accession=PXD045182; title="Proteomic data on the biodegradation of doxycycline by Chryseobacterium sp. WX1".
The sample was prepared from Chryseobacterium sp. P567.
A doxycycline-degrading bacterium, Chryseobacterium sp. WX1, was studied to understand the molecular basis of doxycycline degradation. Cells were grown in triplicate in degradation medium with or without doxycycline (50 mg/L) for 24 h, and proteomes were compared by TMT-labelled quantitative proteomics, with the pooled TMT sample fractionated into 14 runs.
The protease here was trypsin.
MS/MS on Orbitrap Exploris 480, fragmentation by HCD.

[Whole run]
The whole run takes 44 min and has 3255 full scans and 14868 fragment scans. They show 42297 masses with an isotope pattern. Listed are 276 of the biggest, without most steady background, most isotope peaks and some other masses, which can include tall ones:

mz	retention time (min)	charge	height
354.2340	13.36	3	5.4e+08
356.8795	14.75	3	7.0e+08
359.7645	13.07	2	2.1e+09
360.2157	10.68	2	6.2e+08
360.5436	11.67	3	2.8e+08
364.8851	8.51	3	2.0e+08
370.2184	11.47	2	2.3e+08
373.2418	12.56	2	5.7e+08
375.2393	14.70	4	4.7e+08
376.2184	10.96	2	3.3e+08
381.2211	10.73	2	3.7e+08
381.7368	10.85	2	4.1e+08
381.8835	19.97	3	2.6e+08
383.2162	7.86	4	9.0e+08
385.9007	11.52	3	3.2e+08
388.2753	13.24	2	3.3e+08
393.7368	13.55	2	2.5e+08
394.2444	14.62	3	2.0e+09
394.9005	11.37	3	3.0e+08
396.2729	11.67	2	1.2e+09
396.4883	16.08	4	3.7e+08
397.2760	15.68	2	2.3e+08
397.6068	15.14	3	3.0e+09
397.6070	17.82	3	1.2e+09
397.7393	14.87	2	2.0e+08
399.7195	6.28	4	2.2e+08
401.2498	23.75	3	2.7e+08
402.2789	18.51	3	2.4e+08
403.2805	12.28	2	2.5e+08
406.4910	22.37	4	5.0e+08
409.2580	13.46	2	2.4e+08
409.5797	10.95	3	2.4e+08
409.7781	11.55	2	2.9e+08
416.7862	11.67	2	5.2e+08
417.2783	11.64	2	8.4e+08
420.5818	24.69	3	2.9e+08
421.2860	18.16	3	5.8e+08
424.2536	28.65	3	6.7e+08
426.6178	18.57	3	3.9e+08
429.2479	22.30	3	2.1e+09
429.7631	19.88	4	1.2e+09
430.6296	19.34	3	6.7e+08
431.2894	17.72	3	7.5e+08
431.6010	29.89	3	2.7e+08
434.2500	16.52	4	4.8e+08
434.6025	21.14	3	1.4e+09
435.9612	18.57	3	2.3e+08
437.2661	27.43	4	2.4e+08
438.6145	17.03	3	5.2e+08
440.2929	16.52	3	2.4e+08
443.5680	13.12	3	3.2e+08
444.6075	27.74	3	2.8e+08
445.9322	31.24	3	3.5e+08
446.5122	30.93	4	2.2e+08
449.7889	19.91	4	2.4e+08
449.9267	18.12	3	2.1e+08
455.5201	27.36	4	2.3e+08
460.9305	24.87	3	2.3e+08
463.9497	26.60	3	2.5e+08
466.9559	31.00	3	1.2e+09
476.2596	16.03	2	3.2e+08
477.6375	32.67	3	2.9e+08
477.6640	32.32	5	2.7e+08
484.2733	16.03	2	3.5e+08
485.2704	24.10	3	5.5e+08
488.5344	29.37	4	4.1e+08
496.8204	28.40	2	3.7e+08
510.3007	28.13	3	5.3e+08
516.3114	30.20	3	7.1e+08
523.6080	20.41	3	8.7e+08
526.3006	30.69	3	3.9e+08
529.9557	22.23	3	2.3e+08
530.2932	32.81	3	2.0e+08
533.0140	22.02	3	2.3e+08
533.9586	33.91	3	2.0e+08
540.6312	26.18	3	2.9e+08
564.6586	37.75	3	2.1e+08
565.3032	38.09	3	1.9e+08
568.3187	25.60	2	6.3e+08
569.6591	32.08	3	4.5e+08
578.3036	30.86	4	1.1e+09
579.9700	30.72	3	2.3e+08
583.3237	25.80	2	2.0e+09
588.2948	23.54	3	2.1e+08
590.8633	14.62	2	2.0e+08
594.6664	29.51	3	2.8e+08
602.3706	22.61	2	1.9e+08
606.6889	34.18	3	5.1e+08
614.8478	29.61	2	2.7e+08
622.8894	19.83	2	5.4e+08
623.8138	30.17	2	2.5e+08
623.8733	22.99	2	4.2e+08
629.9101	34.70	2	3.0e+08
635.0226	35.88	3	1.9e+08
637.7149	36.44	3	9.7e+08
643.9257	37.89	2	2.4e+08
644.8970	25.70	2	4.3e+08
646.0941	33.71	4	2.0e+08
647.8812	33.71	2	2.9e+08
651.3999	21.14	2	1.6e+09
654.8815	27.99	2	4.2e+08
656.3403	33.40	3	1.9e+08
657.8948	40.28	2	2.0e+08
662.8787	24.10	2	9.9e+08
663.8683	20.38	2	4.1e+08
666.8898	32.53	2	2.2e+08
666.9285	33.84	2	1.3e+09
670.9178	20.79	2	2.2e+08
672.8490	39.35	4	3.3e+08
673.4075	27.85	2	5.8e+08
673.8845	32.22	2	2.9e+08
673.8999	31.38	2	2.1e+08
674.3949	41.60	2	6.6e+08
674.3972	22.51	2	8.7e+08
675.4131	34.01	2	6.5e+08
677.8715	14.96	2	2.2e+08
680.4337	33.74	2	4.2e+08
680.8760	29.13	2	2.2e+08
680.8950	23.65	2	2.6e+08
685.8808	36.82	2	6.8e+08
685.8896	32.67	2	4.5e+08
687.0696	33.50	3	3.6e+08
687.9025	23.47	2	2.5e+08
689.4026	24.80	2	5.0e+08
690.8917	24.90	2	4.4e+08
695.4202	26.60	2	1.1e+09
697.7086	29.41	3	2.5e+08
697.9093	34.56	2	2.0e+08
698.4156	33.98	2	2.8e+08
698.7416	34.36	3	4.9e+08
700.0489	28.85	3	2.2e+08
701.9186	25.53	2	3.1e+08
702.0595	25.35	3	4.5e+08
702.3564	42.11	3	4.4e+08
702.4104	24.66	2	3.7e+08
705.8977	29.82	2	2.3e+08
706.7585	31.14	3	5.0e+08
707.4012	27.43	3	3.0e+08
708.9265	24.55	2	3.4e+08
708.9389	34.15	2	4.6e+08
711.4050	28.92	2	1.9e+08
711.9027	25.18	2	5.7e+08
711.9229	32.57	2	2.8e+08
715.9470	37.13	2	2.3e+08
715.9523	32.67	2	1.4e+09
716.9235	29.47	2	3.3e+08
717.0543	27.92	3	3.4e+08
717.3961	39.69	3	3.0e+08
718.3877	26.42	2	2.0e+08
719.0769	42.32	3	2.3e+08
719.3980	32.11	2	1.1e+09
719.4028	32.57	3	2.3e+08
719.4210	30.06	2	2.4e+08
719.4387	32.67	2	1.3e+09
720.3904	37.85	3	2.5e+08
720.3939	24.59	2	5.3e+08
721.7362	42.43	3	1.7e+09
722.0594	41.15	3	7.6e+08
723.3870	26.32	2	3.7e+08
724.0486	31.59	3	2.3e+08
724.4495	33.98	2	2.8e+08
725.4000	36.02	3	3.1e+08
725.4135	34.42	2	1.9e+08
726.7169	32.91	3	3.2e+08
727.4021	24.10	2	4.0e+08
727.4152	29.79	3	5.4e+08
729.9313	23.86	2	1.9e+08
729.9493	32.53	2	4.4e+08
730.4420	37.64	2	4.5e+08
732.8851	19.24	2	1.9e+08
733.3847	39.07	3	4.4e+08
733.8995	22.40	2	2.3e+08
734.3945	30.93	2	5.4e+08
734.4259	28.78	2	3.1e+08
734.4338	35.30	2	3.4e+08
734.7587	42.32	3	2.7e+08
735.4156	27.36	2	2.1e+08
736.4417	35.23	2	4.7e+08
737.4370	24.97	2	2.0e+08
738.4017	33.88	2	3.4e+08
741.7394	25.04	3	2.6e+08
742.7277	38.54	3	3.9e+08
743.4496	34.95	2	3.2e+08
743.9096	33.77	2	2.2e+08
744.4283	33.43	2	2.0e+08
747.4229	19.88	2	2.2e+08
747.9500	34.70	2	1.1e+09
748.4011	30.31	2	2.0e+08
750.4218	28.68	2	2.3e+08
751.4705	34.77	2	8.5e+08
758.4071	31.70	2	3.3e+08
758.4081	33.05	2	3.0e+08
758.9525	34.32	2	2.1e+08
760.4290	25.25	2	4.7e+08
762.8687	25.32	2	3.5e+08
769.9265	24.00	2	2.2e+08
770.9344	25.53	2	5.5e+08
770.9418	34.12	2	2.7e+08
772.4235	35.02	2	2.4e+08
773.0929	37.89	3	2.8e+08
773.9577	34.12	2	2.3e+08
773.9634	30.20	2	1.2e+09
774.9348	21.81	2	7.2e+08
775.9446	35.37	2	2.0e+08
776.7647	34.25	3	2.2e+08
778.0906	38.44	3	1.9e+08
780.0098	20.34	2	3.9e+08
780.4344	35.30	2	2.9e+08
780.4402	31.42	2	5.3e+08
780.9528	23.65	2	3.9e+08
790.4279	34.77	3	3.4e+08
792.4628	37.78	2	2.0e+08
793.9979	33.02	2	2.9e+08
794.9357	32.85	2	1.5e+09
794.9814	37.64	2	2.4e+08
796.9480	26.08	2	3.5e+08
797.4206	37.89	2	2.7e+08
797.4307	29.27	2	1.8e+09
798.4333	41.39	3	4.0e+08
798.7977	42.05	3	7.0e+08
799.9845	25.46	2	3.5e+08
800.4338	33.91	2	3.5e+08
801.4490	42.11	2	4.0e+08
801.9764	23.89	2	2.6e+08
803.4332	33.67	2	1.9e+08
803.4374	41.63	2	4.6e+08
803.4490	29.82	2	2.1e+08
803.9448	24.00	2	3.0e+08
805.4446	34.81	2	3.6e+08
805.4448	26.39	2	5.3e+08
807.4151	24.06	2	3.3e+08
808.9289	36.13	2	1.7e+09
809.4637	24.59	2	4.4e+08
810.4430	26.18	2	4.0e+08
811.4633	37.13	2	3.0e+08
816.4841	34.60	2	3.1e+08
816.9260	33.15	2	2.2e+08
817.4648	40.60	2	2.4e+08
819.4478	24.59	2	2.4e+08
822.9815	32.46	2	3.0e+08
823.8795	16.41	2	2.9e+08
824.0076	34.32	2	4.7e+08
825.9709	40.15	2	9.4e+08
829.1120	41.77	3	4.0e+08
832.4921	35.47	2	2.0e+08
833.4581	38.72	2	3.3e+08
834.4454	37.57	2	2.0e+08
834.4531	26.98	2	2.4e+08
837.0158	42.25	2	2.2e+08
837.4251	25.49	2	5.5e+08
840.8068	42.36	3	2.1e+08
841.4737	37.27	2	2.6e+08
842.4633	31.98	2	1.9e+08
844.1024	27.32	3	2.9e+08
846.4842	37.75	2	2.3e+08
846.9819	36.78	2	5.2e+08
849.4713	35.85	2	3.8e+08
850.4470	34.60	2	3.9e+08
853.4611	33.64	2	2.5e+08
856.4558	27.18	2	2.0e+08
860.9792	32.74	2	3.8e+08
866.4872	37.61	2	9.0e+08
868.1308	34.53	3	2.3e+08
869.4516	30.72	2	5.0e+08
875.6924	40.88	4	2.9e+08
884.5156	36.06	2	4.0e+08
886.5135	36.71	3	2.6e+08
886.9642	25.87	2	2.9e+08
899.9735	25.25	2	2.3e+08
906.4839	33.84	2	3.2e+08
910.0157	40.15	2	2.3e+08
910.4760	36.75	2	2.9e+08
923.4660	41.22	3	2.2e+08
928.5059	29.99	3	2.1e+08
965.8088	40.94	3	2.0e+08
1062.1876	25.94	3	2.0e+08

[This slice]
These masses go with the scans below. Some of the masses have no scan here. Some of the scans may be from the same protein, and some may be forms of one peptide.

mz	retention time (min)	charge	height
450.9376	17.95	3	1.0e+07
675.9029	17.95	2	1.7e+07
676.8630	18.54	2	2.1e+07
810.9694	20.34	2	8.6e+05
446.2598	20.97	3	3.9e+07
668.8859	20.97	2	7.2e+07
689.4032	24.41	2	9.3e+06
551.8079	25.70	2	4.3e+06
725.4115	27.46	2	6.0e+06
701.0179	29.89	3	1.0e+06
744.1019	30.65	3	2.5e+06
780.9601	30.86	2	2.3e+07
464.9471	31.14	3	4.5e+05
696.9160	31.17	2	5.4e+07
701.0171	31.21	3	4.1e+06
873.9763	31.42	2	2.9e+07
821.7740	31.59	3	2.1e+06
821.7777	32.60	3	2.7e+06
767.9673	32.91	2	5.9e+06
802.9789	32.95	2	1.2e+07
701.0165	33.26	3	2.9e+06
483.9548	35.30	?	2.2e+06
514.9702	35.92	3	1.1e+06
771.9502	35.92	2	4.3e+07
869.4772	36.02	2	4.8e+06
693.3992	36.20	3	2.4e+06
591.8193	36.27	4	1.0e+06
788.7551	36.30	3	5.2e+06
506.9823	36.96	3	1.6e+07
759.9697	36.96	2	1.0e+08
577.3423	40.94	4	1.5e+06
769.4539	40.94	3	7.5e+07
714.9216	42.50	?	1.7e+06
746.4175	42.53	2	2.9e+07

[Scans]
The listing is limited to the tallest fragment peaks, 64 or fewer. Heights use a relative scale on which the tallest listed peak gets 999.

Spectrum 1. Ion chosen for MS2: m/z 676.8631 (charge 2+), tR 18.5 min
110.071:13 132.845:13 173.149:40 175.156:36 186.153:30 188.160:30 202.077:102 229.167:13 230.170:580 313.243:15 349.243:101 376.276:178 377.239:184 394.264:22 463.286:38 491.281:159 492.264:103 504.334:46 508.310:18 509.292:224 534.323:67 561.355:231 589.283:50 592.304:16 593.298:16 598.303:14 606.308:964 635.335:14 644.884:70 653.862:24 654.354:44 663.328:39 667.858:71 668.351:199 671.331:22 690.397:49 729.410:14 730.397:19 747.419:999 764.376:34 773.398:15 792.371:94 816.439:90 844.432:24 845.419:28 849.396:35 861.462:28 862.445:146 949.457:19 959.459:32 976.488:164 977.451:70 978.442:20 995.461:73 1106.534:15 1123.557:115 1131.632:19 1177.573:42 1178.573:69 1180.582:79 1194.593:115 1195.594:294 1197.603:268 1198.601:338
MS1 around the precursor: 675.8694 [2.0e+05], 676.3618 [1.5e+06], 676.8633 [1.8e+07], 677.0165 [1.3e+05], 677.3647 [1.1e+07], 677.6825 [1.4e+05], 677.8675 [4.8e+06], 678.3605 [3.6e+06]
What each peak is: y1 376.28 | y2 504.33 | y4 747.42 | y5 861.46 | y6 976.49 | b1 377.24 | b2 492.26 | b3 606.31 | b5 849.40 | b6 977.45 | y4-H2O 729.41 | y4-NH3 730.40 | y5-NH3 844.43 | b3-NH3 589.28 | a1 349.24 | a6 949.46 | precursor-H2O 2+ 667.86 | precursor-NH3 2+ 668.35 | intact tag 230.17
Putative peptide: [+229.1629]-FDNENQK[+229.1629]
Confidence: 0.60

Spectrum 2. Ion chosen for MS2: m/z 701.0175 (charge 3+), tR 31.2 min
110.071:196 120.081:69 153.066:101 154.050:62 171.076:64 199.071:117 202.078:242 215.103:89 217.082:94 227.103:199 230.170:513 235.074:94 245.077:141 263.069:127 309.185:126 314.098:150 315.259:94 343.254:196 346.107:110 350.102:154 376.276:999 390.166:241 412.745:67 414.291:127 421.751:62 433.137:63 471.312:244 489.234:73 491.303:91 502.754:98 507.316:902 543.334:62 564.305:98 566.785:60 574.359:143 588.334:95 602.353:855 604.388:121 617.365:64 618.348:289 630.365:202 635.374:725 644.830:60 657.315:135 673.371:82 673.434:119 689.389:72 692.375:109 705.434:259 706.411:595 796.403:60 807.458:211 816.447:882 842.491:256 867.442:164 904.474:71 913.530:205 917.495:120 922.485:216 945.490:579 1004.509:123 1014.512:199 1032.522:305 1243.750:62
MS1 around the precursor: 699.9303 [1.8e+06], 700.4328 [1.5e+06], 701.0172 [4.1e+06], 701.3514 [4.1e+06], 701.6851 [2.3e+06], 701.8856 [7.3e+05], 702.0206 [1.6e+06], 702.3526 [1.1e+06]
What each peak is: y1 376.28 | y2 507.32 | y3 635.37 | y4 706.41 | y5 807.46 | y6 922.49 | b1 343.25 | b2 414.29 | b3 471.31 | b4 602.35 | b6 816.45 | b7 945.49 | b8 1032.52 | y3-H2O 617.37 | y3-NH3 618.35 | y4-NH3 689.39 | y6-H2O 904.47 | b8-H2O 1014.51 | a1 315.26 | a4 574.36 | a7 917.50 | internal ES-H2O 199.07 | internal VD 215.10 | internal ES 217.08 | internal SM[+15.9949] 235.07 | internal DE 245.08 | internal M[+15.9949]D 263.07 | internal SM[+15.9949]D 350.10 | intact tag 230.17
Putative peptide: [+229.1629]-IAGMVDESM[+15.9949]DTAQMK[+229.1629]
Confidence: 0.99

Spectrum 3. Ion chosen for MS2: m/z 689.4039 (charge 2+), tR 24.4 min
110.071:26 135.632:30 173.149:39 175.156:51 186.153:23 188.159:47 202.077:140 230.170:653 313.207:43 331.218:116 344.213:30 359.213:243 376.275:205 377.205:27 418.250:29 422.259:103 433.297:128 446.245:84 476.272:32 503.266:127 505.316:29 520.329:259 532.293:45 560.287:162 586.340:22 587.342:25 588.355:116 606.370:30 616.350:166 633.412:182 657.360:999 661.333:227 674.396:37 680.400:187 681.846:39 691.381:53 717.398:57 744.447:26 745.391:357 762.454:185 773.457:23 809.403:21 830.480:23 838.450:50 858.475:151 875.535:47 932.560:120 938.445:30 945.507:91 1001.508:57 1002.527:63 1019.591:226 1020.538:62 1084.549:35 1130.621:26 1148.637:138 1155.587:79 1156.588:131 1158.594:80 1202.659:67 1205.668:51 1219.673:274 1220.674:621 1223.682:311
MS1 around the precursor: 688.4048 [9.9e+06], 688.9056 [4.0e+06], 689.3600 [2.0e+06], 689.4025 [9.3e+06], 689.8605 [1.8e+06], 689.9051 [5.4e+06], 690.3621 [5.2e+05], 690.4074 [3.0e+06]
What each peak is: y1 376.28 | y2 433.30 | y3 520.33 | y4 633.41 | y5 762.45 | y6 875.54 | y7 932.56 | y8 1019.59 | b1 359.21 | b2 446.25 | b3 503.27 | b4 616.35 | b5 745.39 | b6 858.48 | b7 945.51 | b8 1002.53 | y5-H2O 744.45 | a1 331.22 | a2 418.25 | a4 588.36 | a5 717.40 | a6 830.48 | precursor-H2O 2+ 680.40 | intact tag 230.17
Putative peptide: [+229.1629]-ESGIELSGK[+229.1629]
Confidence: 0.65
Next best: [+229.1629]-ESGIEISGK[+229.1629], 0.35

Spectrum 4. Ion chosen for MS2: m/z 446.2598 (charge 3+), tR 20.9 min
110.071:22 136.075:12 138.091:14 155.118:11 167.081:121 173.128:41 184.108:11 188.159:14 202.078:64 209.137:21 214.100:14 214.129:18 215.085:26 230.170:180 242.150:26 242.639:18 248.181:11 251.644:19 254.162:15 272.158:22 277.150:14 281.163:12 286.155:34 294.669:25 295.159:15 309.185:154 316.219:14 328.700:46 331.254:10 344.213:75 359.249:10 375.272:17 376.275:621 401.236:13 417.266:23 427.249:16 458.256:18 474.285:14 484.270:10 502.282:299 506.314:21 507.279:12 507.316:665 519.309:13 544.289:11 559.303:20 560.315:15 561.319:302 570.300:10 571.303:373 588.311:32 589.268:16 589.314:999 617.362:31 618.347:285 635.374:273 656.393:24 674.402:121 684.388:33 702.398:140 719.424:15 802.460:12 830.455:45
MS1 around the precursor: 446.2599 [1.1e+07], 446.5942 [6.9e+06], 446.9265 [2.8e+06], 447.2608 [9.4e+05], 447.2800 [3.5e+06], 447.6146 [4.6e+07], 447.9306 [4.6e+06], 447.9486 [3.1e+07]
What each peak is: y1 376.28 | y2 507.32 | y2 2+ 254.16 | y3 635.37 | b1 344.21 | b3 502.28 | b4 589.31 | b5 702.40 | b6 830.46 | y1-NH3 359.25 | y3-H2O 617.36 | y3-NH3 618.35 | b2-H2O 427.25 | b3-H2O 484.27 | b4-H2O 571.30 | b5-H2O 684.39 | a1 316.22 | a2 417.27 | a3 474.29 | a4 561.32 | a5 674.40 | a6 802.46 | internal IQ 242.15 | intact tag 230.17
Putative peptide: [+229.1629]-NTGSIQMK[+229.1629]
Confidence: 0.99

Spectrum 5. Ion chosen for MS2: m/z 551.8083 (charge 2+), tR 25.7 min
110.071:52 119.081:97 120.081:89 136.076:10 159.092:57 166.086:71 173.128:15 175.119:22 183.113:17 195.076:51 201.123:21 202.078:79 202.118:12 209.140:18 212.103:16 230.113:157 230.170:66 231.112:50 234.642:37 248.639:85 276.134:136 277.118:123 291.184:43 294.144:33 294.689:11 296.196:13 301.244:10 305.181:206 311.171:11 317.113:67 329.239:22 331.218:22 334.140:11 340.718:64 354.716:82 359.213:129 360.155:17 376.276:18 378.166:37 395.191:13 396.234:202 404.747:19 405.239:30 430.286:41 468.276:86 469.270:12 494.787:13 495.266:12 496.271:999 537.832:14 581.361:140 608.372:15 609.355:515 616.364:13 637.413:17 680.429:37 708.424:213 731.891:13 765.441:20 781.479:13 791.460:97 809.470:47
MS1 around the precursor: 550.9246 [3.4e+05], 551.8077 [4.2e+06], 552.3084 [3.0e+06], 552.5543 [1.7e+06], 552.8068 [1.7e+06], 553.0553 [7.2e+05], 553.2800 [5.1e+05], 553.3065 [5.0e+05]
What each peak is: y1 166.09 | y2 294.14 | y3 395.19 | b1 359.21 | b2 496.27 | b3 609.36 | b4 708.42 | b4 2+ 354.72 | b5 809.47 | b5 2+ 405.24 | b6 2+ 469.27 | y2-H2O 276.13 | y2-NH3 277.12 | y3-NH3 378.17 | b5-H2O 791.46 | b5-H2O 2+ 396.23 | a1 331.22 | a2 468.28 | a3 581.36 | a4 680.43 | a5 781.48 | internal VT-CO 173.13 | internal VT-H2O 183.11 | internal VT 201.12 | internal TQ-CO 202.12 | internal TQ-H2O 212.10 | internal TQ 230.11 | H immonium 110.07 | F immonium 120.08 | intact tag 230.17
Putative peptide: [+229.1629]-EHIVTQF
Confidence: 0.98

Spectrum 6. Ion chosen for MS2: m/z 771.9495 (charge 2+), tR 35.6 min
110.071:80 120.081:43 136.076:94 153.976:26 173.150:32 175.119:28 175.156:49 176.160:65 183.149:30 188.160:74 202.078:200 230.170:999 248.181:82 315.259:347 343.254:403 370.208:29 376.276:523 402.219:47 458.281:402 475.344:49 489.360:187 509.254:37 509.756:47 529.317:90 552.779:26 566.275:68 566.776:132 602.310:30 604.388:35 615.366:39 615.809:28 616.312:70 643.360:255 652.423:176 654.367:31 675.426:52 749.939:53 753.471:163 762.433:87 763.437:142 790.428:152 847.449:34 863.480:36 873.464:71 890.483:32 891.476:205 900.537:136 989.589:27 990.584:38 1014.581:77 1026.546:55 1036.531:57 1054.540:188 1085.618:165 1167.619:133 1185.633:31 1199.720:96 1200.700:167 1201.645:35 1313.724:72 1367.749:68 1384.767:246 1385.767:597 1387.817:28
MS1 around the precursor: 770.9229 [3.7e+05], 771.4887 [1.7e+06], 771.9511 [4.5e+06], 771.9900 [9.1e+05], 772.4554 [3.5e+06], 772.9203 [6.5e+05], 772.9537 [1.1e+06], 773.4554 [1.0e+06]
What each peak is: y1 376.28 | y2 489.36 | y3 652.42 | y4 753.47 | y5 900.54 | y6 1014.58 | y7 1085.62 | b1 343.25 | b2 458.28 | b3 529.32 | b4 643.36 | b5 790.43 | b6 891.48 | b7 1054.54 | b8 1167.62 | b6-H2O 873.46 | b7-H2O 1036.53 | a1 315.26 | a4 615.37 | a5 762.43 | a6 863.48 | a7 1026.55 | precursor-NH3 2+ 763.44 | F immonium 120.08 | Y immonium 136.08 | intact tag 230.17
Putative peptide: [+229.1629]-IN[+0.9840]ANFTYIK[+229.1629]
Confidence: 0.99

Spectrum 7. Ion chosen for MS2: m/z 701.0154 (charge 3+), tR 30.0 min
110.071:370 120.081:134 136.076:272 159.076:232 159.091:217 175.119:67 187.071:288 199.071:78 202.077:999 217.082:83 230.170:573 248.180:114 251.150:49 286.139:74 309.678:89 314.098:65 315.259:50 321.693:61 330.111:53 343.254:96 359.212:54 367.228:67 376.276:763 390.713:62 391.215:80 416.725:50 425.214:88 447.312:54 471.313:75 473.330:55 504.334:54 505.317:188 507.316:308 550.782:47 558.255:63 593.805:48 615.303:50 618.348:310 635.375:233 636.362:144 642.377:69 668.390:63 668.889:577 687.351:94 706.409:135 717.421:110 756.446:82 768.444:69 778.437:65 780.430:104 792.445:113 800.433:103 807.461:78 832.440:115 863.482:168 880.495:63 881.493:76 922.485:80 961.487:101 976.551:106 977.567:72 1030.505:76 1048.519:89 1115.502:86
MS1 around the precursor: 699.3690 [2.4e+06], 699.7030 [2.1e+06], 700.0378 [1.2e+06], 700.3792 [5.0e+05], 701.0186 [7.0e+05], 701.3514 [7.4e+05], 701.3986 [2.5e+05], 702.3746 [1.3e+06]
The same precursor as scan 2. A modification may sit on another residue here, which would move the fragments between the two sites. Recurring here: that scan's b1, b3, y1, y2, y3, y4, y5 and y6.
What each peak is: y1 376.28 | y2 507.32 | y3 635.38 | y4 706.41 | y5 807.46 | y6 922.49 | b1 343.25 | b3 471.31 | b4 618.35 | b5 717.42 | b6 832.44 | b7 961.49 | b8 1048.52 | y3-NH3 2+ 309.68 | b6-CH4SO 768.44 | b8-H2O 1030.51 | a1 315.26 | intact tag 230.17
Putative peptide: [+229.1629]-IAGM[+15.9949]VDESMDTAQMK[+229.1629]
Confidence: 0.99

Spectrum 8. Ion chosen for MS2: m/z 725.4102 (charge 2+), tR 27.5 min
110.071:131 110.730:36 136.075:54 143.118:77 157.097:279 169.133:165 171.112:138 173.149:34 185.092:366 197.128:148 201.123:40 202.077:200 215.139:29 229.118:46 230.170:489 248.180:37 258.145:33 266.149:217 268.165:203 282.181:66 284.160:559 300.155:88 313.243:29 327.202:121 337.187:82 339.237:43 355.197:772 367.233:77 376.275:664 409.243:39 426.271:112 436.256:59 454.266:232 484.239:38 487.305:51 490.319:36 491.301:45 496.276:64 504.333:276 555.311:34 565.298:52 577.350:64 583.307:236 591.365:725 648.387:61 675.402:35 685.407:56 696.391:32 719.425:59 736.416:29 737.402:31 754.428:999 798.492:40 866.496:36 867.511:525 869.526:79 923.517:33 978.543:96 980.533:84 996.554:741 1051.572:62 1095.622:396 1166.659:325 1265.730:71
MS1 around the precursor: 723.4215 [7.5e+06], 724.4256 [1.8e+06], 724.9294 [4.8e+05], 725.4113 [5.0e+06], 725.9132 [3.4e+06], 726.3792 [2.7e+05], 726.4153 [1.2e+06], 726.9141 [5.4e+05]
What each peak is: y1 376.28 | y2 504.33 | y3 591.37 | y4 754.43 | y5 867.51 | y6 996.55 | y7 1095.62 | y8 1166.66 | y9 1265.73 | b2 185.09 | b3 284.16 | b4 355.20 | b5 454.27 | b6 583.31 | b7 696.39 | y2-NH3 487.31 | y4-H2O 736.42 | y4-NH3 737.40 | y6-H2O 978.54 | b3-H2O 266.15 | b4-H2O 337.19 | b5-H2O 436.26 | b6-H2O 565.30 | a2 157.10 | a4 327.20 | a5 426.27 | a6 555.31 | internal VA-CO 143.12 | internal PV-CO 169.13 | internal VA 171.11 | internal PV 197.13 | internal VE-CO 201.12 | internal VE 229.12 | internal PVA 268.17 | internal AVE 300.16 | internal PVAV 367.23 | internal PVAVE 496.28 | Y immonium 136.08 | intact tag 230.17
Putative peptide: SPVAVEIYSQK[+229.1629]
Confidence: 0.99

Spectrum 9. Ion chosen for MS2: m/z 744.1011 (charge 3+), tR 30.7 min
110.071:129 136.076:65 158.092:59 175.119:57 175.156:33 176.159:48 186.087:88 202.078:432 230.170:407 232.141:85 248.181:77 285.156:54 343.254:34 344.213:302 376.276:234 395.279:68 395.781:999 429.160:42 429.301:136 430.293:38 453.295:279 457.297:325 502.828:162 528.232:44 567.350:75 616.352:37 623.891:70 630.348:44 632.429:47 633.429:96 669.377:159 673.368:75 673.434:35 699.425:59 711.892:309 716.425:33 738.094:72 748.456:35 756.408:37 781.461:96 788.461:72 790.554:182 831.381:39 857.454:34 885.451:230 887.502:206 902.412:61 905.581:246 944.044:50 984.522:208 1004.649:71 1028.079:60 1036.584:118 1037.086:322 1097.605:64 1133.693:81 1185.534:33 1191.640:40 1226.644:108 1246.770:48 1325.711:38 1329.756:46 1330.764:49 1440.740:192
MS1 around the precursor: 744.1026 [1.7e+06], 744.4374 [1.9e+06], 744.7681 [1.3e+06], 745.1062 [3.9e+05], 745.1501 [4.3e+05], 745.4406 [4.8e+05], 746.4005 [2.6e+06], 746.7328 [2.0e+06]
What each peak is: y1 376.28 | y3 790.55 | y3 2+ 395.78 | y4 905.58 | y4 2+ 453.30 | y5 1004.65 | y5 2+ 502.83 | y6 1133.69 | y6 2+ 567.35 | y7 1246.77 | y7 2+ 623.89 | y10 2+ 781.46 | y12 2+ 887.50 | y13 2+ 944.04 | b1 344.21 | b2 457.30 | b4 669.38 | b5 756.41 | b6 885.45 | b7 984.52 | b8 1097.61 | b9 1226.64 | b10 1325.71 | b11 1440.74 | a2 429.30 | a6 857.45 | precursor-H2O 3+ 738.09 | internal PDSE 429.16 | internal PDSEV 528.23 | intact tag 230.17
Putative peptide: [+229.1629]-NLPDSEVIEVN[+0.9840]GK[+229.1629]K[+229.1629]
Confidence: 0.99

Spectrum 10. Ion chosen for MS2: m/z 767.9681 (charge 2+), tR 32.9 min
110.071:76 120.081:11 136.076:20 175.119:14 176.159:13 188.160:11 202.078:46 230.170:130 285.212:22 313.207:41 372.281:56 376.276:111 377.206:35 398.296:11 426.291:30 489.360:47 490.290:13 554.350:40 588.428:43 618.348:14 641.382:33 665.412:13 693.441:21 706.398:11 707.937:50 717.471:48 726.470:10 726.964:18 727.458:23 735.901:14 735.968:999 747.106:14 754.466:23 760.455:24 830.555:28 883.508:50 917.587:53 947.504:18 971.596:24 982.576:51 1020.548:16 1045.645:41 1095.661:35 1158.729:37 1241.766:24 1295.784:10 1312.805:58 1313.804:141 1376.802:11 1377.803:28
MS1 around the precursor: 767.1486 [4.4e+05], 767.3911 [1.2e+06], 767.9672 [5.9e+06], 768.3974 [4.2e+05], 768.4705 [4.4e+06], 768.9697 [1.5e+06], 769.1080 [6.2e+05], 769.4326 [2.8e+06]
What each peak is: y1 376.28 | y2 489.36 | y3 588.43 | y4 717.47 | y5 830.56 | y6 917.59 | y7 1045.65 | y8 1158.73 | b1 377.21 | b2 490.29 | b3 618.35 | b6 947.50 | b2-CH4SO 426.29 | b3-CH4SO 554.35 | b4-CH4SO 641.38 | b5-CH4SO 754.47 | b6-CH4SO 883.51 | b7-CH4SO 982.58 | b8-CH4SO 1095.66 | precursor-CH4SO 2+ 735.97 | intact tag 230.17
Putative peptide: [+229.1629]-M[+15.9949]IQSIEVIK[+229.1629]
Confidence: 0.99

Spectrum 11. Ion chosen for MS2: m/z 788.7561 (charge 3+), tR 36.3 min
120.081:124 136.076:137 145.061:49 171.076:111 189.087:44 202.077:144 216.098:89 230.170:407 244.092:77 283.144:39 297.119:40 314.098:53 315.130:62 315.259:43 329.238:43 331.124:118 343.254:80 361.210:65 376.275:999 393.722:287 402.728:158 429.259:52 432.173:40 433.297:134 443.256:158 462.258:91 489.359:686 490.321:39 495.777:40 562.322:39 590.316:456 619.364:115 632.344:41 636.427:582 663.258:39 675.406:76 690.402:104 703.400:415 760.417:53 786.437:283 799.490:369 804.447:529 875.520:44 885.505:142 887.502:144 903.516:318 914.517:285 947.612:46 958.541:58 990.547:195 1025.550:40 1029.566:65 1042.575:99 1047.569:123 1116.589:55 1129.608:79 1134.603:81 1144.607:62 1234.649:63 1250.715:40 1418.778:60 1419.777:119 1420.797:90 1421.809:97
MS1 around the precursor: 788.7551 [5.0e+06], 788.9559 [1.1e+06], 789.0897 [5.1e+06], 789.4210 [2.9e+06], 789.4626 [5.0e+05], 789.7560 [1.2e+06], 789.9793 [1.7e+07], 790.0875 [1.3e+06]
What each peak is: y1 376.28 | y2 489.36 | y3 636.43 | y4 799.49 | y5 914.52 | y6 1042.58 | y7 1129.61 | b1 361.21 | b2 462.26 | b3 590.32 | b4 703.40 | b5 804.45 | b6 903.52 | b7 990.55 | b8 1047.57 | b9 1134.60 | y6-NH3 1025.55 | b5-H2O 786.44 | b6-H2O 885.51 | b8-H2O 1029.57 | b9-H2O 1116.59 | a3 562.32 | a4 675.41 | a6 875.52 | internal SG 145.06 | internal ST-H2O 171.08 | internal ST 189.09 | internal SQ 216.10 | internal QD 244.09 | internal SQD 331.12 | internal TSQD 432.17 | F immonium 120.08 | Y immonium 136.08 | intact tag 230.17
Putative peptide: [+229.1629]-MTQITVSGSTSQDYFIK[+229.1629]
Confidence: 0.99

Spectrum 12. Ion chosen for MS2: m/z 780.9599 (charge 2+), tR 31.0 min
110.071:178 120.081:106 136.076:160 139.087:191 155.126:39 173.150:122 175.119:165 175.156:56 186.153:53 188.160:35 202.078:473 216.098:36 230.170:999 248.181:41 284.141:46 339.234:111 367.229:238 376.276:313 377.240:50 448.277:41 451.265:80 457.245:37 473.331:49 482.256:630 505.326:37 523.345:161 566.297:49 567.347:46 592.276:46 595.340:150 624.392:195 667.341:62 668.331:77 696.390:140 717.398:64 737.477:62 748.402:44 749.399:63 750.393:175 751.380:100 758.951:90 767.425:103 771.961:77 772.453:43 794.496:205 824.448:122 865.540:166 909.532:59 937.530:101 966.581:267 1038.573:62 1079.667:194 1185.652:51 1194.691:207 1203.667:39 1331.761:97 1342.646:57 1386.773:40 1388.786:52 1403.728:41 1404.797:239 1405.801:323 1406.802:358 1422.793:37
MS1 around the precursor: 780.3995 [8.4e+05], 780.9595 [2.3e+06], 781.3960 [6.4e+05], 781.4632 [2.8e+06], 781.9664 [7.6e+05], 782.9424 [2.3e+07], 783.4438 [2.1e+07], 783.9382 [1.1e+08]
What each peak is: y1 376.28 | y2 523.35 | y3 624.39 | y4 737.48 | y5 794.50 | y6 865.54 | y7 966.58 | y8 1079.67 | y9 1194.69 | b1 367.23 | b2 482.26 | b3 595.34 | b4 696.39 | b5 767.43 | b6 824.45 | b7 937.53 | b8 1038.57 | b9 1185.65 | a1 339.23 | a3 567.35 | a7 909.53 | precursor-H2O 2+ 771.96 | precursor-NH3 2+ 772.45 | H immonium 110.07 | F immonium 120.08 | intact tag 230.17
Putative peptide: [+229.1629]-HDITAGLTFK[+229.1629]
Confidence: 0.99

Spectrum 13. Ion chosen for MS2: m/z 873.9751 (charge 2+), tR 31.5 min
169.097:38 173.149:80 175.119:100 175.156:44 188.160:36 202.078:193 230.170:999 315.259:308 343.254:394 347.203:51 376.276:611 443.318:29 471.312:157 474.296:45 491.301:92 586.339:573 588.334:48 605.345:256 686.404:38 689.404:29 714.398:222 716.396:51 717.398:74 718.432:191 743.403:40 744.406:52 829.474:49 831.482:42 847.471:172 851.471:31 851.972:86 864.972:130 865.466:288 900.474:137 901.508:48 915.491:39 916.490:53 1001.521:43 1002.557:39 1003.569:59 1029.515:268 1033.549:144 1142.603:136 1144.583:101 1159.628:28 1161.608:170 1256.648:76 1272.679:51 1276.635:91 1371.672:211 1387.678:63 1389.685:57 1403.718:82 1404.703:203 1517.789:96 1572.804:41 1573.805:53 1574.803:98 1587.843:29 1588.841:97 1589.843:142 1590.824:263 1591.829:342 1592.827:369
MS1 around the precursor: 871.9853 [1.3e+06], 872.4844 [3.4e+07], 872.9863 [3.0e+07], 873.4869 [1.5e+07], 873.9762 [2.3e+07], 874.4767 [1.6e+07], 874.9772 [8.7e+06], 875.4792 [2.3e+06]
What each peak is: y1 376.28 | y2 491.30 | y3 605.35 | y4 718.43 | y5 847.47 | y6 1033.55 | y7 1161.61 | y8 1276.64 | y9 1404.70 | b1 343.25 | b2 471.31 | b3 586.34 | b4 714.40 | b5 900.47 | b6 1029.52 | b7 1142.60 | b8 1256.65 | b9 1371.67 | y7-NH3 1144.58 | y9-NH3 1387.68 | a1 315.26 | a2 443.32 | a4 686.40 | a6 1001.52 | precursor-H2O 2+ 864.97 | precursor-NH3 2+ 865.47 | intact tag 230.17
Putative peptide: [+229.1629]-IQDQWEINDK[+229.1629]
Confidence: 0.99

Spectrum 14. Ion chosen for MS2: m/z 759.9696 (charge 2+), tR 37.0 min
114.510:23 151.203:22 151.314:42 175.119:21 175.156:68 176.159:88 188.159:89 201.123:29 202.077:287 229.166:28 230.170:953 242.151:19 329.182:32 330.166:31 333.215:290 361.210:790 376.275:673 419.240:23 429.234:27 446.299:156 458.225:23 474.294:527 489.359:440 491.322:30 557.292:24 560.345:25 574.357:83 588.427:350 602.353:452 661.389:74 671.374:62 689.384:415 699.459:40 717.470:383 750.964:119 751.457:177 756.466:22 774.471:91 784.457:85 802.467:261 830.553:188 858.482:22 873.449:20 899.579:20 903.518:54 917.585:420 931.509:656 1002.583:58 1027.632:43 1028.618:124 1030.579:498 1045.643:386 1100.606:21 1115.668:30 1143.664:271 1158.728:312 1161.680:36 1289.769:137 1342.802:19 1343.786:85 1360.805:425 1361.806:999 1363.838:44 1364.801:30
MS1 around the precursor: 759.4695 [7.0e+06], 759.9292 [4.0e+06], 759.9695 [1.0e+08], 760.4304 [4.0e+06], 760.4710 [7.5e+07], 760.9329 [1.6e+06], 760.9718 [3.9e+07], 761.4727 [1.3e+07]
Relative to scan 10, this peptide measures about 16.00 Da lighter. The peaks in common include that scan's y1, y2, y3, y4, y5, y6, y7 and y8. Moved by the same mass: that scan's b1 to 361.21, b2 to 474.29, b3 to 602.35, b6 to 931.51.
What each peak is: y1 376.28 | y2 489.36 | y3 588.43 | y4 717.47 | y5 830.55 | y6 917.59 | y7 1045.64 | y8 1158.73 | b1 361.21 | b2 474.29 | b3 602.35 | b4 689.38 | b5 802.47 | b6 931.51 | b7 1030.58 | b8 1143.66 | y4-H2O 699.46 | y6-H2O 899.58 | y7-H2O 1027.63 | y7-NH3 1028.62 | b4-H2O 671.37 | b5-H2O 784.46 | a1 333.22 | a2 446.30 | a3 574.36 | a4 661.39 | a5 774.47 | a6 903.52 | a7 1002.58 | a8 1115.67 | precursor-H2O 2+ 750.96 | precursor-NH3 2+ 751.46 | internal SI 201.12 | internal IQ 242.15 | internal IQS 329.18 | internal SIE 330.17 | internal SIEV 429.23 | internal QSIE 458.23 | intact tag 230.17
Putative peptide: [+229.1629]-MIQSIEVIK[+229.1629]
Confidence: 0.99

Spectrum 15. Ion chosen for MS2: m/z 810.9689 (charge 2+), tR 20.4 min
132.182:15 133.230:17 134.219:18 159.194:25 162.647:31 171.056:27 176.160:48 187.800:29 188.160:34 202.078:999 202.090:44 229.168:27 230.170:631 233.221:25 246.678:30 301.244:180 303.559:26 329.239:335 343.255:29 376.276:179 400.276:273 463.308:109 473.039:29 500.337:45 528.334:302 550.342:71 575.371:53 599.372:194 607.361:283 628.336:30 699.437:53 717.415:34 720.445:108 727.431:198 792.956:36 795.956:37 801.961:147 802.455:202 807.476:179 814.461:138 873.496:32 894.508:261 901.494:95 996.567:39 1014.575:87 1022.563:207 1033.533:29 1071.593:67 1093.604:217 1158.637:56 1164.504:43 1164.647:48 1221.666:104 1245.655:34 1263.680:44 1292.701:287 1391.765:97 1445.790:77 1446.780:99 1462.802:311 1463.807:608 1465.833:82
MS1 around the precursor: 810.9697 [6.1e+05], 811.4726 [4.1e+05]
What each peak is: y1 376.28 | y2 463.31 | y3 550.34 | y4 607.36 | y5 720.45 | y6 807.48 | y7 894.51 | y8 1022.56 | y9 1093.60 | y10 1221.67 | y11 1292.70 | b1 329.24 | b2 400.28 | b3 528.33 | b4 599.37 | b5 727.43 | b6 814.46 | b7 901.49 | b8 1014.58 | b9 1071.59 | b10 1158.64 | b11 1245.66 | b8-H2O 996.57 | a1 301.24 | a3 500.34 | a5 699.44 | a7 873.50 | precursor-H2O 2+ 801.96 | precursor-NH3 2+ 802.46 | intact tag 230.17
Putative peptide: [+229.1629]-VAQAQSSLGSSK[+229.1629]
Confidence: 0.99

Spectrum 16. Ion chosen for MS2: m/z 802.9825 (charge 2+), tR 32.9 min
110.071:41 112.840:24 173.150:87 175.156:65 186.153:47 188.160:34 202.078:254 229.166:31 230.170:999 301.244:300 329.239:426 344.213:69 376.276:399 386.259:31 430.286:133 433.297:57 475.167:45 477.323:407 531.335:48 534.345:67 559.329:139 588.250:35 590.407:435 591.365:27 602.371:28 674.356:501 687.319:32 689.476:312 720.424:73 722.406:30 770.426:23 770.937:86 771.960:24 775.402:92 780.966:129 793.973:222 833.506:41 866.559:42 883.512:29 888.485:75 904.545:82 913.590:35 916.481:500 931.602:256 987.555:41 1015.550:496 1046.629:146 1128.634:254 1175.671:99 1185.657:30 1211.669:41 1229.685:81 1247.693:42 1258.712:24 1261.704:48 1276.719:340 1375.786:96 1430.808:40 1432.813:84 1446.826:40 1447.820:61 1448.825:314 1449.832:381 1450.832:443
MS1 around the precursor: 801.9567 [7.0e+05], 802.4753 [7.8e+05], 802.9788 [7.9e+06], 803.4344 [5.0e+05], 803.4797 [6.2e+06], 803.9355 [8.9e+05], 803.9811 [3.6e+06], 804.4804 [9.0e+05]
What each peak is: y1 376.28 | y2 477.32 | y3 590.41 | y4 689.48 | y7 1046.63 | y8 1175.67 | y9 1276.72 | b1 329.24 | b2 430.29 | b3 559.33 | b6 916.48 | b7 1015.55 | b8 1128.63 | b9 1229.69 | y5-NH3 2+ 386.26 | y9-H2O 1258.71 | b9-H2O 1211.67 | a1 301.24 | a3 531.34 | a6 888.49 | a7 987.56 | precursor-H2O 2+ 793.97 | intact tag 230.17
Putative peptide: [+229.1629]-VTEEEVVLTK[+229.1629]
Confidence: 0.80

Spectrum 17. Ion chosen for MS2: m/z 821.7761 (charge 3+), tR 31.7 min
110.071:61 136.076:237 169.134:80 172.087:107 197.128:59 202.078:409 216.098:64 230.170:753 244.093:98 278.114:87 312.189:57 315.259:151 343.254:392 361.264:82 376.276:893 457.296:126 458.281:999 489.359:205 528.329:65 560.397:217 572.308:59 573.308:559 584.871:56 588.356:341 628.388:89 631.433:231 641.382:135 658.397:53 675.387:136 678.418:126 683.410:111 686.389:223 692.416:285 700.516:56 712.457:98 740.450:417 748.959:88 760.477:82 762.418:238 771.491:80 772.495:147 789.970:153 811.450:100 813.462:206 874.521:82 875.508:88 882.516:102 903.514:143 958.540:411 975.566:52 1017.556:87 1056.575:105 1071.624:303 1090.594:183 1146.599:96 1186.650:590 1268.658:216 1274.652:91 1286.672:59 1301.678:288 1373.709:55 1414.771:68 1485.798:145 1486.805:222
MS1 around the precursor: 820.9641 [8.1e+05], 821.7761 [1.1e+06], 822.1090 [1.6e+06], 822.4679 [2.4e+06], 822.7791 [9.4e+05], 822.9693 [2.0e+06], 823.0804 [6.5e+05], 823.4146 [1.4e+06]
What each peak is: y1 376.28 | y2 489.36 | y3 560.40 | y4 631.43 | y5 760.48 | y6 874.52 | y7 975.57 | y8 1090.59 | b1 343.25 | b2 457.30 | b4 641.38 | b5 740.45 | b6 903.51 | b7 1017.56 | b8 1146.60 | b9 1274.65 | y7-NH3 958.54 | a1 315.26 | a5 712.46 | Y immonium 136.08 | intact tag 230.17
Putative peptide: [+229.1629]-INPSVYNEQVN[+0.9840]TNQ[+0.9840]AALK[+229.1629]
Confidence: 0.90
Next best: [+229.1629]-INPSVYNEQVN[+0.9840]TN[+0.9840]QAALK[+229.1629], 0.05

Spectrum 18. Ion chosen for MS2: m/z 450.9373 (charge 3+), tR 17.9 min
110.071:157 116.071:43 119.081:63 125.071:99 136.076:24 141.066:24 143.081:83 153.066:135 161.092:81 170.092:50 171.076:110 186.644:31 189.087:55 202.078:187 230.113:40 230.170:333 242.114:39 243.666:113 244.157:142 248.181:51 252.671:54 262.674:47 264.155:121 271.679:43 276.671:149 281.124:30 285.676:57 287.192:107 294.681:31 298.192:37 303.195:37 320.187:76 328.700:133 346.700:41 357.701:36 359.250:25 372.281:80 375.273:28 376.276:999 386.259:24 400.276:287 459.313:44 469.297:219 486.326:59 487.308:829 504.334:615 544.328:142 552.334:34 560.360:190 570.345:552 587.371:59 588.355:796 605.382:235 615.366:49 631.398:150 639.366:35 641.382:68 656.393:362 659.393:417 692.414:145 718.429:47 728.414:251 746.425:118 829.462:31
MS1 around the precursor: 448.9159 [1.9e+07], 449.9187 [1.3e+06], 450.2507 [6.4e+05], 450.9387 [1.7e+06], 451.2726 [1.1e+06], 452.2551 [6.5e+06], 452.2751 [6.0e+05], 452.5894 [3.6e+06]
What each peak is: y1 376.28 | y2 504.33 | y2 2+ 252.67 | y3 605.38 | y3 2+ 303.20 | y4 692.41 | b1 287.19 | b2 400.28 | b3 487.31 | b4 588.36 | b5 659.39 | b6 746.43 | y1-NH3 359.25 | y2-H2O 486.33 | y2-NH3 2+ 244.16 | y3-H2O 587.37 | y3-NH3 2+ 294.68 | b3-H2O 469.30 | b4-H2O 570.35 | b5-H2O 641.38 | b6-H2O 728.41 | b7-H2O 829.46 | a2 372.28 | a3 459.31 | a4 560.36 | a5 631.40 | a6 718.43 | internal ST-CO 161.09 | internal ST-H2O 171.08 | internal ST 189.09 | internal TQ 230.11 | intact tag 230.17
Putative peptide: [+229.1629]-GLSTASTQK[+229.1629]
Confidence: 0.99

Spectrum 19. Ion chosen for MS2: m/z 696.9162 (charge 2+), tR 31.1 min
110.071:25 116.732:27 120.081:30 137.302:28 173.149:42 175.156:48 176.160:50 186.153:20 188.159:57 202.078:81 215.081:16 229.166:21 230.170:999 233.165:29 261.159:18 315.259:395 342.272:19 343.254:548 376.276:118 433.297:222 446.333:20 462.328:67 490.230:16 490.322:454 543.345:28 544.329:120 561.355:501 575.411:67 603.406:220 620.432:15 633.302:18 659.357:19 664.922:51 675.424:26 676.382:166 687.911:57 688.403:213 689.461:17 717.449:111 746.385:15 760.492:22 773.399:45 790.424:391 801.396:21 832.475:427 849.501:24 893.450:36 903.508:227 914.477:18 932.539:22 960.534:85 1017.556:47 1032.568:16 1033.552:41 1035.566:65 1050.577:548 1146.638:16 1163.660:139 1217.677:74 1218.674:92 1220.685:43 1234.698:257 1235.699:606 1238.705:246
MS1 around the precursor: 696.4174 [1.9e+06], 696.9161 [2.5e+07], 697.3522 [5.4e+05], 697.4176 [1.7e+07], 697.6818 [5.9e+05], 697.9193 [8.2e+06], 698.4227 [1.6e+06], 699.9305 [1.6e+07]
What each peak is: y1 376.28 | y2 433.30 | y3 561.36 | y4 676.38 | y5 790.42 | y6 903.51 | y7 1050.58 | b1 343.25 | b2 490.32 | b3 603.41 | b4 717.45 | b5 832.48 | b6 960.53 | b7 1017.56 | y3-H2O 543.35 | y3-NH3 544.33 | y4-NH3 659.36 | y5-NH3 773.40 | y7-H2O 1032.57 | y7-NH3 1033.55 | a1 315.26 | a2 462.33 | a3 575.41 | a6 932.54 | precursor-H2O 2+ 687.91 | precursor-NH3 2+ 688.40 | internal FI-CO 233.17 | internal FI 261.16 | internal FIND 490.23 | F immonium 120.08 | intact tag 230.17
Putative peptide: [+229.1629]-IFINDQGK[+229.1629]
Confidence: 0.99

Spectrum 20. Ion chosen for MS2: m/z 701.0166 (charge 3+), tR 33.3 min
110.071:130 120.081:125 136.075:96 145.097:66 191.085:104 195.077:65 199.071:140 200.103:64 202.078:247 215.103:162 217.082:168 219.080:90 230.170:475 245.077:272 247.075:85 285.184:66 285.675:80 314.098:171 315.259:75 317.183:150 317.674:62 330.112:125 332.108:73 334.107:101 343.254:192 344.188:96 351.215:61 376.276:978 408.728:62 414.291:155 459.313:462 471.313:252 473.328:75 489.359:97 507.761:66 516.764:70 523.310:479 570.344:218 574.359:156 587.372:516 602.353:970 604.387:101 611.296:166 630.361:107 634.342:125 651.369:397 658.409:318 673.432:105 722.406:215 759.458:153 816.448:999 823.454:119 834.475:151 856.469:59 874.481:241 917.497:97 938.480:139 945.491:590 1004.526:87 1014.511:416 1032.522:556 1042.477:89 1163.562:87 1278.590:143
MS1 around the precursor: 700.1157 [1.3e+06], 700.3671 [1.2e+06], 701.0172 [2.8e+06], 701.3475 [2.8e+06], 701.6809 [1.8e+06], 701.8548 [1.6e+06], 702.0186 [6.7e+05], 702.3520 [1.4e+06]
Same precursor as scan 2, but 2 min later. A modification may sit on another residue here, which would move the fragments between the two sites. The peaks in common include that scan's b1, b2, b3, b4, b6, b7, b8 and y1.
What each peak is: y1 376.28 | y2 523.31 | y3 651.37 | y4 722.41 | y5 823.45 | y6 938.48 | b1 343.25 | b2 414.29 | b3 471.31 | b4 602.35 | b6 816.45 | b7 945.49 | b8 1032.52 | b9 1163.56 | b10 1278.59 | y2-CH4SO 459.31 | y3-CH4SO 587.37 | y3-NH3 634.34 | y3-NH3 2+ 317.67 | y4-CH4SO 658.41 | y5-CH4SO 759.46 | y6-CH4SO 874.48 | b8-H2O 1014.51 | a1 315.26 | a4 574.36 | a7 917.50 | a8 1004.53 | internal SM-CO 191.09 | internal ES-H2O 199.07 | internal AQ 200.10 | internal VD 215.10 | internal ES 217.08 | internal SM 219.08 | internal DE 245.08 | internal MD 247.08 | internal DES-H2O 314.10 | internal DES 332.11 | internal SMD 334.11 | intact tag 230.17
Putative peptide: [+229.1629]-IAGMVDESMDTAQM[+15.9949]K[+229.1629]
Confidence: 0.99

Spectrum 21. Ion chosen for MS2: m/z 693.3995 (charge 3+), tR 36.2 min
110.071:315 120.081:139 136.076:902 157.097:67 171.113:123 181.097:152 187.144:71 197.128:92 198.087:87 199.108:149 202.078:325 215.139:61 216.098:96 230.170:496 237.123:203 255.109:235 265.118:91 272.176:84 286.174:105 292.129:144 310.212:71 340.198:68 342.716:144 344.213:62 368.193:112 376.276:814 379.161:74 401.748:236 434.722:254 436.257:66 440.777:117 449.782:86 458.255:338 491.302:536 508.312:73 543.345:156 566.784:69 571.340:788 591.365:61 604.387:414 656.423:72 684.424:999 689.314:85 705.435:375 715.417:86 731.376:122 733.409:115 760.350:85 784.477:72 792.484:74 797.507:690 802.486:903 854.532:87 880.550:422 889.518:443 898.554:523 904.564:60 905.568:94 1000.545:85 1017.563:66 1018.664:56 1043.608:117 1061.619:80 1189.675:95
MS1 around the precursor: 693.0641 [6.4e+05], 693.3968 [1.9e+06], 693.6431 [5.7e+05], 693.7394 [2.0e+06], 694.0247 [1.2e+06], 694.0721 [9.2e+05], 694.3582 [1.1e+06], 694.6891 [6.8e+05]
What each peak is: y1 376.28 | y2 491.30 | y3 604.39 | y4 705.44 | y5 802.49 | y5 2+ 401.75 | y6 889.52 | b1 344.21 | b2 458.26 | b3 571.34 | b4 684.42 | b5 797.51 | b6 898.55 | b7 1061.62 | b8 1189.68 | y5-H2O 784.48 | y6-H2O 2+ 436.26 | y7-NH3 1000.55 | b6-H2O 880.55 | b7-H2O 1043.61 | a3 543.35 | internal PT-CO 171.11 | internal PT-H2O 181.10 | internal LT-CO 187.14 | internal LT-H2O 197.13 | internal QS-H2O 198.09 | internal PT 199.11 | internal LT 215.14 | internal QS 216.10 | internal TY-CO 237.12 | internal TY 265.12 | internal YQ 292.13 | internal YQS 379.16 | Y immonium 136.08 | intact tag 230.17
Putative peptide: [+229.1629]-NNIILTYQSPTLDK[+229.1629]
Confidence: 0.99

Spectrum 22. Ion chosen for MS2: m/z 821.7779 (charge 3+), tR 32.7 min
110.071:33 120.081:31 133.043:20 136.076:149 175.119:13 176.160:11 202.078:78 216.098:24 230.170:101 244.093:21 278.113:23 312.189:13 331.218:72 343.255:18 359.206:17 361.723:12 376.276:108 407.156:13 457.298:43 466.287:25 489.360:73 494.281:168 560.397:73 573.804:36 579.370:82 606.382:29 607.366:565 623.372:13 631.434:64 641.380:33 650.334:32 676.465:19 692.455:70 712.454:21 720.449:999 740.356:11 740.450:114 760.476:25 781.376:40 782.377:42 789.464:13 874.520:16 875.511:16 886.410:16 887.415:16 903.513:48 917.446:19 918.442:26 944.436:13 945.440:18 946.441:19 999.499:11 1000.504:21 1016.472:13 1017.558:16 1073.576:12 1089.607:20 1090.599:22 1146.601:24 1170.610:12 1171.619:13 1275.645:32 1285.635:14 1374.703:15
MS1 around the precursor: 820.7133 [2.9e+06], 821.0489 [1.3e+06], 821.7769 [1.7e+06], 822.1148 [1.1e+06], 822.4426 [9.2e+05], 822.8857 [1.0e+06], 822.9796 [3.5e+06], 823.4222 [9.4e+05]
The same precursor as scan 17. A modification may sit on another residue here, which would move the fragments between the two sites. Recurring here: scan 17's b7, b8, y1, y2, y3, y4, y5 and y6.
What each peak is: y1 376.28 | y2 489.36 | y3 560.40 | y4 631.43 | y5 760.48 | y6 874.52 | y8 1089.61 | b1 343.26 | b2 457.30 | b4 641.38 | b5 740.45 | b6 903.51 | b7 1017.56 | b8 1146.60 | b9 1275.65 | b10 1374.70 | b4-H2O 623.37 | a5 712.45 | internal YNE 407.16 | Y immonium 136.08 | intact tag 230.17
Putative peptide: [+229.1629]-INPSVYNEQ[+0.9840]VNTNQ[+0.9840]AALK[+229.1629]
Confidence: 0.75
Next best: [+229.1629]-INPSVYNEQVN[+0.9840]TNQ[+0.9840]AALK[+229.1629], 0.10; [+229.1629]-INPSVYNEQ[+0.9840]VNTN[+0.9840]QAALK[+229.1629], 0.05

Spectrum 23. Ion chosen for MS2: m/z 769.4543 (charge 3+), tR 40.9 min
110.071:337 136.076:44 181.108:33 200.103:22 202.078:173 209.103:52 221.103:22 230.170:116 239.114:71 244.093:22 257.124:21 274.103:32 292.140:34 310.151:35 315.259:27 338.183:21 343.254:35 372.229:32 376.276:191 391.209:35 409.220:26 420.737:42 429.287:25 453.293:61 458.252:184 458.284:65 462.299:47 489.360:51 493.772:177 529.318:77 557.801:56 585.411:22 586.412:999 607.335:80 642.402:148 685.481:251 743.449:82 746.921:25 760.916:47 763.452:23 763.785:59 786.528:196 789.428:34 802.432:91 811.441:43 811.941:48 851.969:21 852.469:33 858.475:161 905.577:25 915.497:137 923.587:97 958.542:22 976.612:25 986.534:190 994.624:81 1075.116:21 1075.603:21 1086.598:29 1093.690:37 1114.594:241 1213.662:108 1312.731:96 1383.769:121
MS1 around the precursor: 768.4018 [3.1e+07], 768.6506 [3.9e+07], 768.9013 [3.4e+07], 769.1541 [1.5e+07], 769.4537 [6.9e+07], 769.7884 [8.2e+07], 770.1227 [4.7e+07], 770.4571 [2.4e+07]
What each peak is: y1 376.28 | y2 489.36 | y3 586.41 | y4 685.48 | y5 786.53 | y6 923.59 | y6 2+ 462.30 | y7 994.62 | y8 1093.69 | b1 343.25 | b2 458.28 | b3 529.32 | b4 642.40 | b5 743.45 | b6 858.48 | b7 915.50 | b8 986.53 | b9 1114.59 | b10 1213.66 | b11 1312.73 | b12 1383.77 | b13 2+ 760.92 | b14 2+ 811.44 | y6-H2O 905.58 | y6-H2O 2+ 453.29 | y7-H2O 976.61 | b14-H2O 2+ 802.43 | b15-H2O 2+ 851.97 | b15-NH3 2+ 852.47 | a1 315.26 | a8 958.54 | a9 1086.60 | precursor-H2O 3+ 763.45 | precursor-NH3 3+ 763.79 | internal AH-CO 181.11 | internal AQ 200.10 | internal AH 209.10 | internal HT-H2O 221.10 | internal HT 239.11 | internal DGA 244.09 | internal GAQ 257.12 | internal TDG 274.10 | internal AHT-H2O 292.14 | internal AHT 310.15 | internal HTV 338.18 | internal VAHT 409.22 | H immonium 110.07 | intact tag 230.17 | b14 2+ isotope 811.94
Putative peptide: [+229.1629]-IDALTDGAQVVAHTVPLK[+229.1629]
Confidence: 0.99

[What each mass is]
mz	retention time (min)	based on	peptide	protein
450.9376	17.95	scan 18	[+229.1629]-GLSTASTQK[+229.1629]	dacB
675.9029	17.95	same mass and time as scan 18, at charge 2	[+229.1629]-GLSTASTQK[+229.1629]	dacB
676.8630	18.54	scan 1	[+229.1629]-FDNENQK[+229.1629] (uncertain)	a variant or close relative of TonB-dependent receptor (A0AAD0Z3Y7), if the peptide is right
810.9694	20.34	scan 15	[+229.1629]-VAQAQSSLGSSK[+229.1629]	Efflux RND transporter periplasmic adaptor subunit (A0A411DRV0)
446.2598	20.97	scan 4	[+229.1629]-NTGSIQMK[+229.1629]	Efflux RND transporter periplasmic adaptor subunit (A0A411DRV0)
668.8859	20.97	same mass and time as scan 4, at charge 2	[+229.1629]-NTGSIQMK[+229.1629]	Efflux RND transporter periplasmic adaptor subunit (A0A411DRV0)
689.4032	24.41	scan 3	[+229.1629]-ESGIELSGK[+229.1629] (I or L uncertain)	dacB
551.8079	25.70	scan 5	[+229.1629]-EHIVTQF	TonB-dependent receptor (A0AAD0Z3Y7)
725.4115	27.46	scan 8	SPVAVEIYSQK[+229.1629]	TonB-dependent receptor (A0AAD0Z3Y7)
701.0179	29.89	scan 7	[+229.1629]-IAGM[+15.9949]VDESMDTAQMK[+229.1629]	rseP
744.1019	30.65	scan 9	[+229.1629]-NLPDSEVIEVN[+0.9840]GK[+229.1629]K[+229.1629]	rseP
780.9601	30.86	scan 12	[+229.1629]-HDITAGLTFK[+229.1629]	TonB-dependent receptor (A0AAD0Z3Y7)
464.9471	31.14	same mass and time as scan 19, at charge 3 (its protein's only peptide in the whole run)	[+229.1629]-IFINDQGK[+229.1629]	Outer membrane lipoprotein carrier protein LolA (A0A411DNT0) (rests on one peptide)
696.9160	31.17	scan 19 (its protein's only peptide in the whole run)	[+229.1629]-IFINDQGK[+229.1629]	Outer membrane lipoprotein carrier protein LolA (A0A411DNT0) (rests on one peptide)
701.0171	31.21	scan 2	[+229.1629]-IAGMVDESM[+15.9949]DTAQMK[+229.1629]	rseP
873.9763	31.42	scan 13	[+229.1629]-IQDQWEINDK[+229.1629]	TonB-dependent receptor (A0AAD0Z3Y7)
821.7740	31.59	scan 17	[+229.1629]-INPSVYNEQVN[+0.9840]TNQ[+0.9840]AALK[+229.1629] (site uncertain)	a variant or close relative of Efflux RND transporter periplasmic adaptor subunit (A0A411DRV0)
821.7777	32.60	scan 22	[+229.1629]-INPSVYNEQ[+0.9840]VNTNQ[+0.9840]AALK[+229.1629] (site uncertain)	a variant or close relative of Efflux RND transporter periplasmic adaptor subunit (A0A411DRV0)
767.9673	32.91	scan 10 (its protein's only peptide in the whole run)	[+229.1629]-M[+15.9949]IQSIEVIK[+229.1629]	Universal stress protein (A0A411DRT4) (rests on one peptide)
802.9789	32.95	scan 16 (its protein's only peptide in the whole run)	[+229.1629]-VTEEEVVLTK[+229.1629] (uncertain)	Propionate 3-nitronate monooxygenase (A0AAD1DWK0), if the peptide is right (rests on one peptide)
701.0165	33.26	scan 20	[+229.1629]-IAGMVDESMDTAQM[+15.9949]K[+229.1629]	rseP
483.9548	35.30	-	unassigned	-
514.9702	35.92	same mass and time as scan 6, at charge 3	[+229.1629]-IN[+0.9840]ANFTYIK[+229.1629]	Efflux RND transporter periplasmic adaptor subunit (A0A411DRV0)
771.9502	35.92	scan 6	[+229.1629]-IN[+0.9840]ANFTYIK[+229.1629]	Efflux RND transporter periplasmic adaptor subunit (A0A411DRV0)
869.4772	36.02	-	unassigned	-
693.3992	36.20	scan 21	[+229.1629]-NNIILTYQSPTLDK[+229.1629]	dacB
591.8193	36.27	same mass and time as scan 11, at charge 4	[+229.1629]-MTQITVSGSTSQDYFIK[+229.1629]	Efflux RND transporter periplasmic adaptor subunit (A0A411DRV0)
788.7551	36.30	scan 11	[+229.1629]-MTQITVSGSTSQDYFIK[+229.1629]	Efflux RND transporter periplasmic adaptor subunit (A0A411DRV0)
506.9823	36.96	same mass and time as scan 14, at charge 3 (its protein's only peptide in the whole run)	[+229.1629]-MIQSIEVIK[+229.1629]	Universal stress protein (A0A411DRT4) (rests on one peptide)
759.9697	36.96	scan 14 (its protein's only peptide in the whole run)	[+229.1629]-MIQSIEVIK[+229.1629]	Universal stress protein (A0A411DRT4) (rests on one peptide)
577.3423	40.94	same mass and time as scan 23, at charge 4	[+229.1629]-IDALTDGAQVVAHTVPLK[+229.1629]	Efflux RND transporter periplasmic adaptor subunit (A0A411DRV0)
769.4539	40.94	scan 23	[+229.1629]-IDALTDGAQVVAHTVPLK[+229.1629]	Efflux RND transporter periplasmic adaptor subunit (A0A411DRV0)
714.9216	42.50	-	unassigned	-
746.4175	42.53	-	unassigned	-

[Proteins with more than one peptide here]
- Scans 2, 7, 9 and 20: 2 peptides of Zinc metalloprotease (rseP, A0A411DPE6, Chryseobacterium indologenes). These scans cover residues 67-80 and 117-131 of its 496 residues.
- Scans 3, 18 and 21: 3 peptides of D-alanyl-D-alanine carboxypeptidase/D-alanyl-D-alanine-endopeptidase (dacB, A0A411DQA5, Chryseobacterium indologenes). These scans cover residues 62-70, 268-276 and 296-309 of its 457 residues.
- Scans 4, 6, 11, 15, 17, 22 and 23: 6 peptides of Efflux RND transporter periplasmic adaptor subunit (EU348_18565, A0A411DRV0, Chryseobacterium indologenes) or of its close relatives.
- Scans 5, 8, 12 and 13: 4 peptides of TonB-dependent receptor (EG352_20275, A0AAD0Z3Y7, Chryseobacterium indologenes). These scans cover residues 60-70, 300-306, 342-351 and 382-391 of its 686 residues. Scan 1 may belong here too.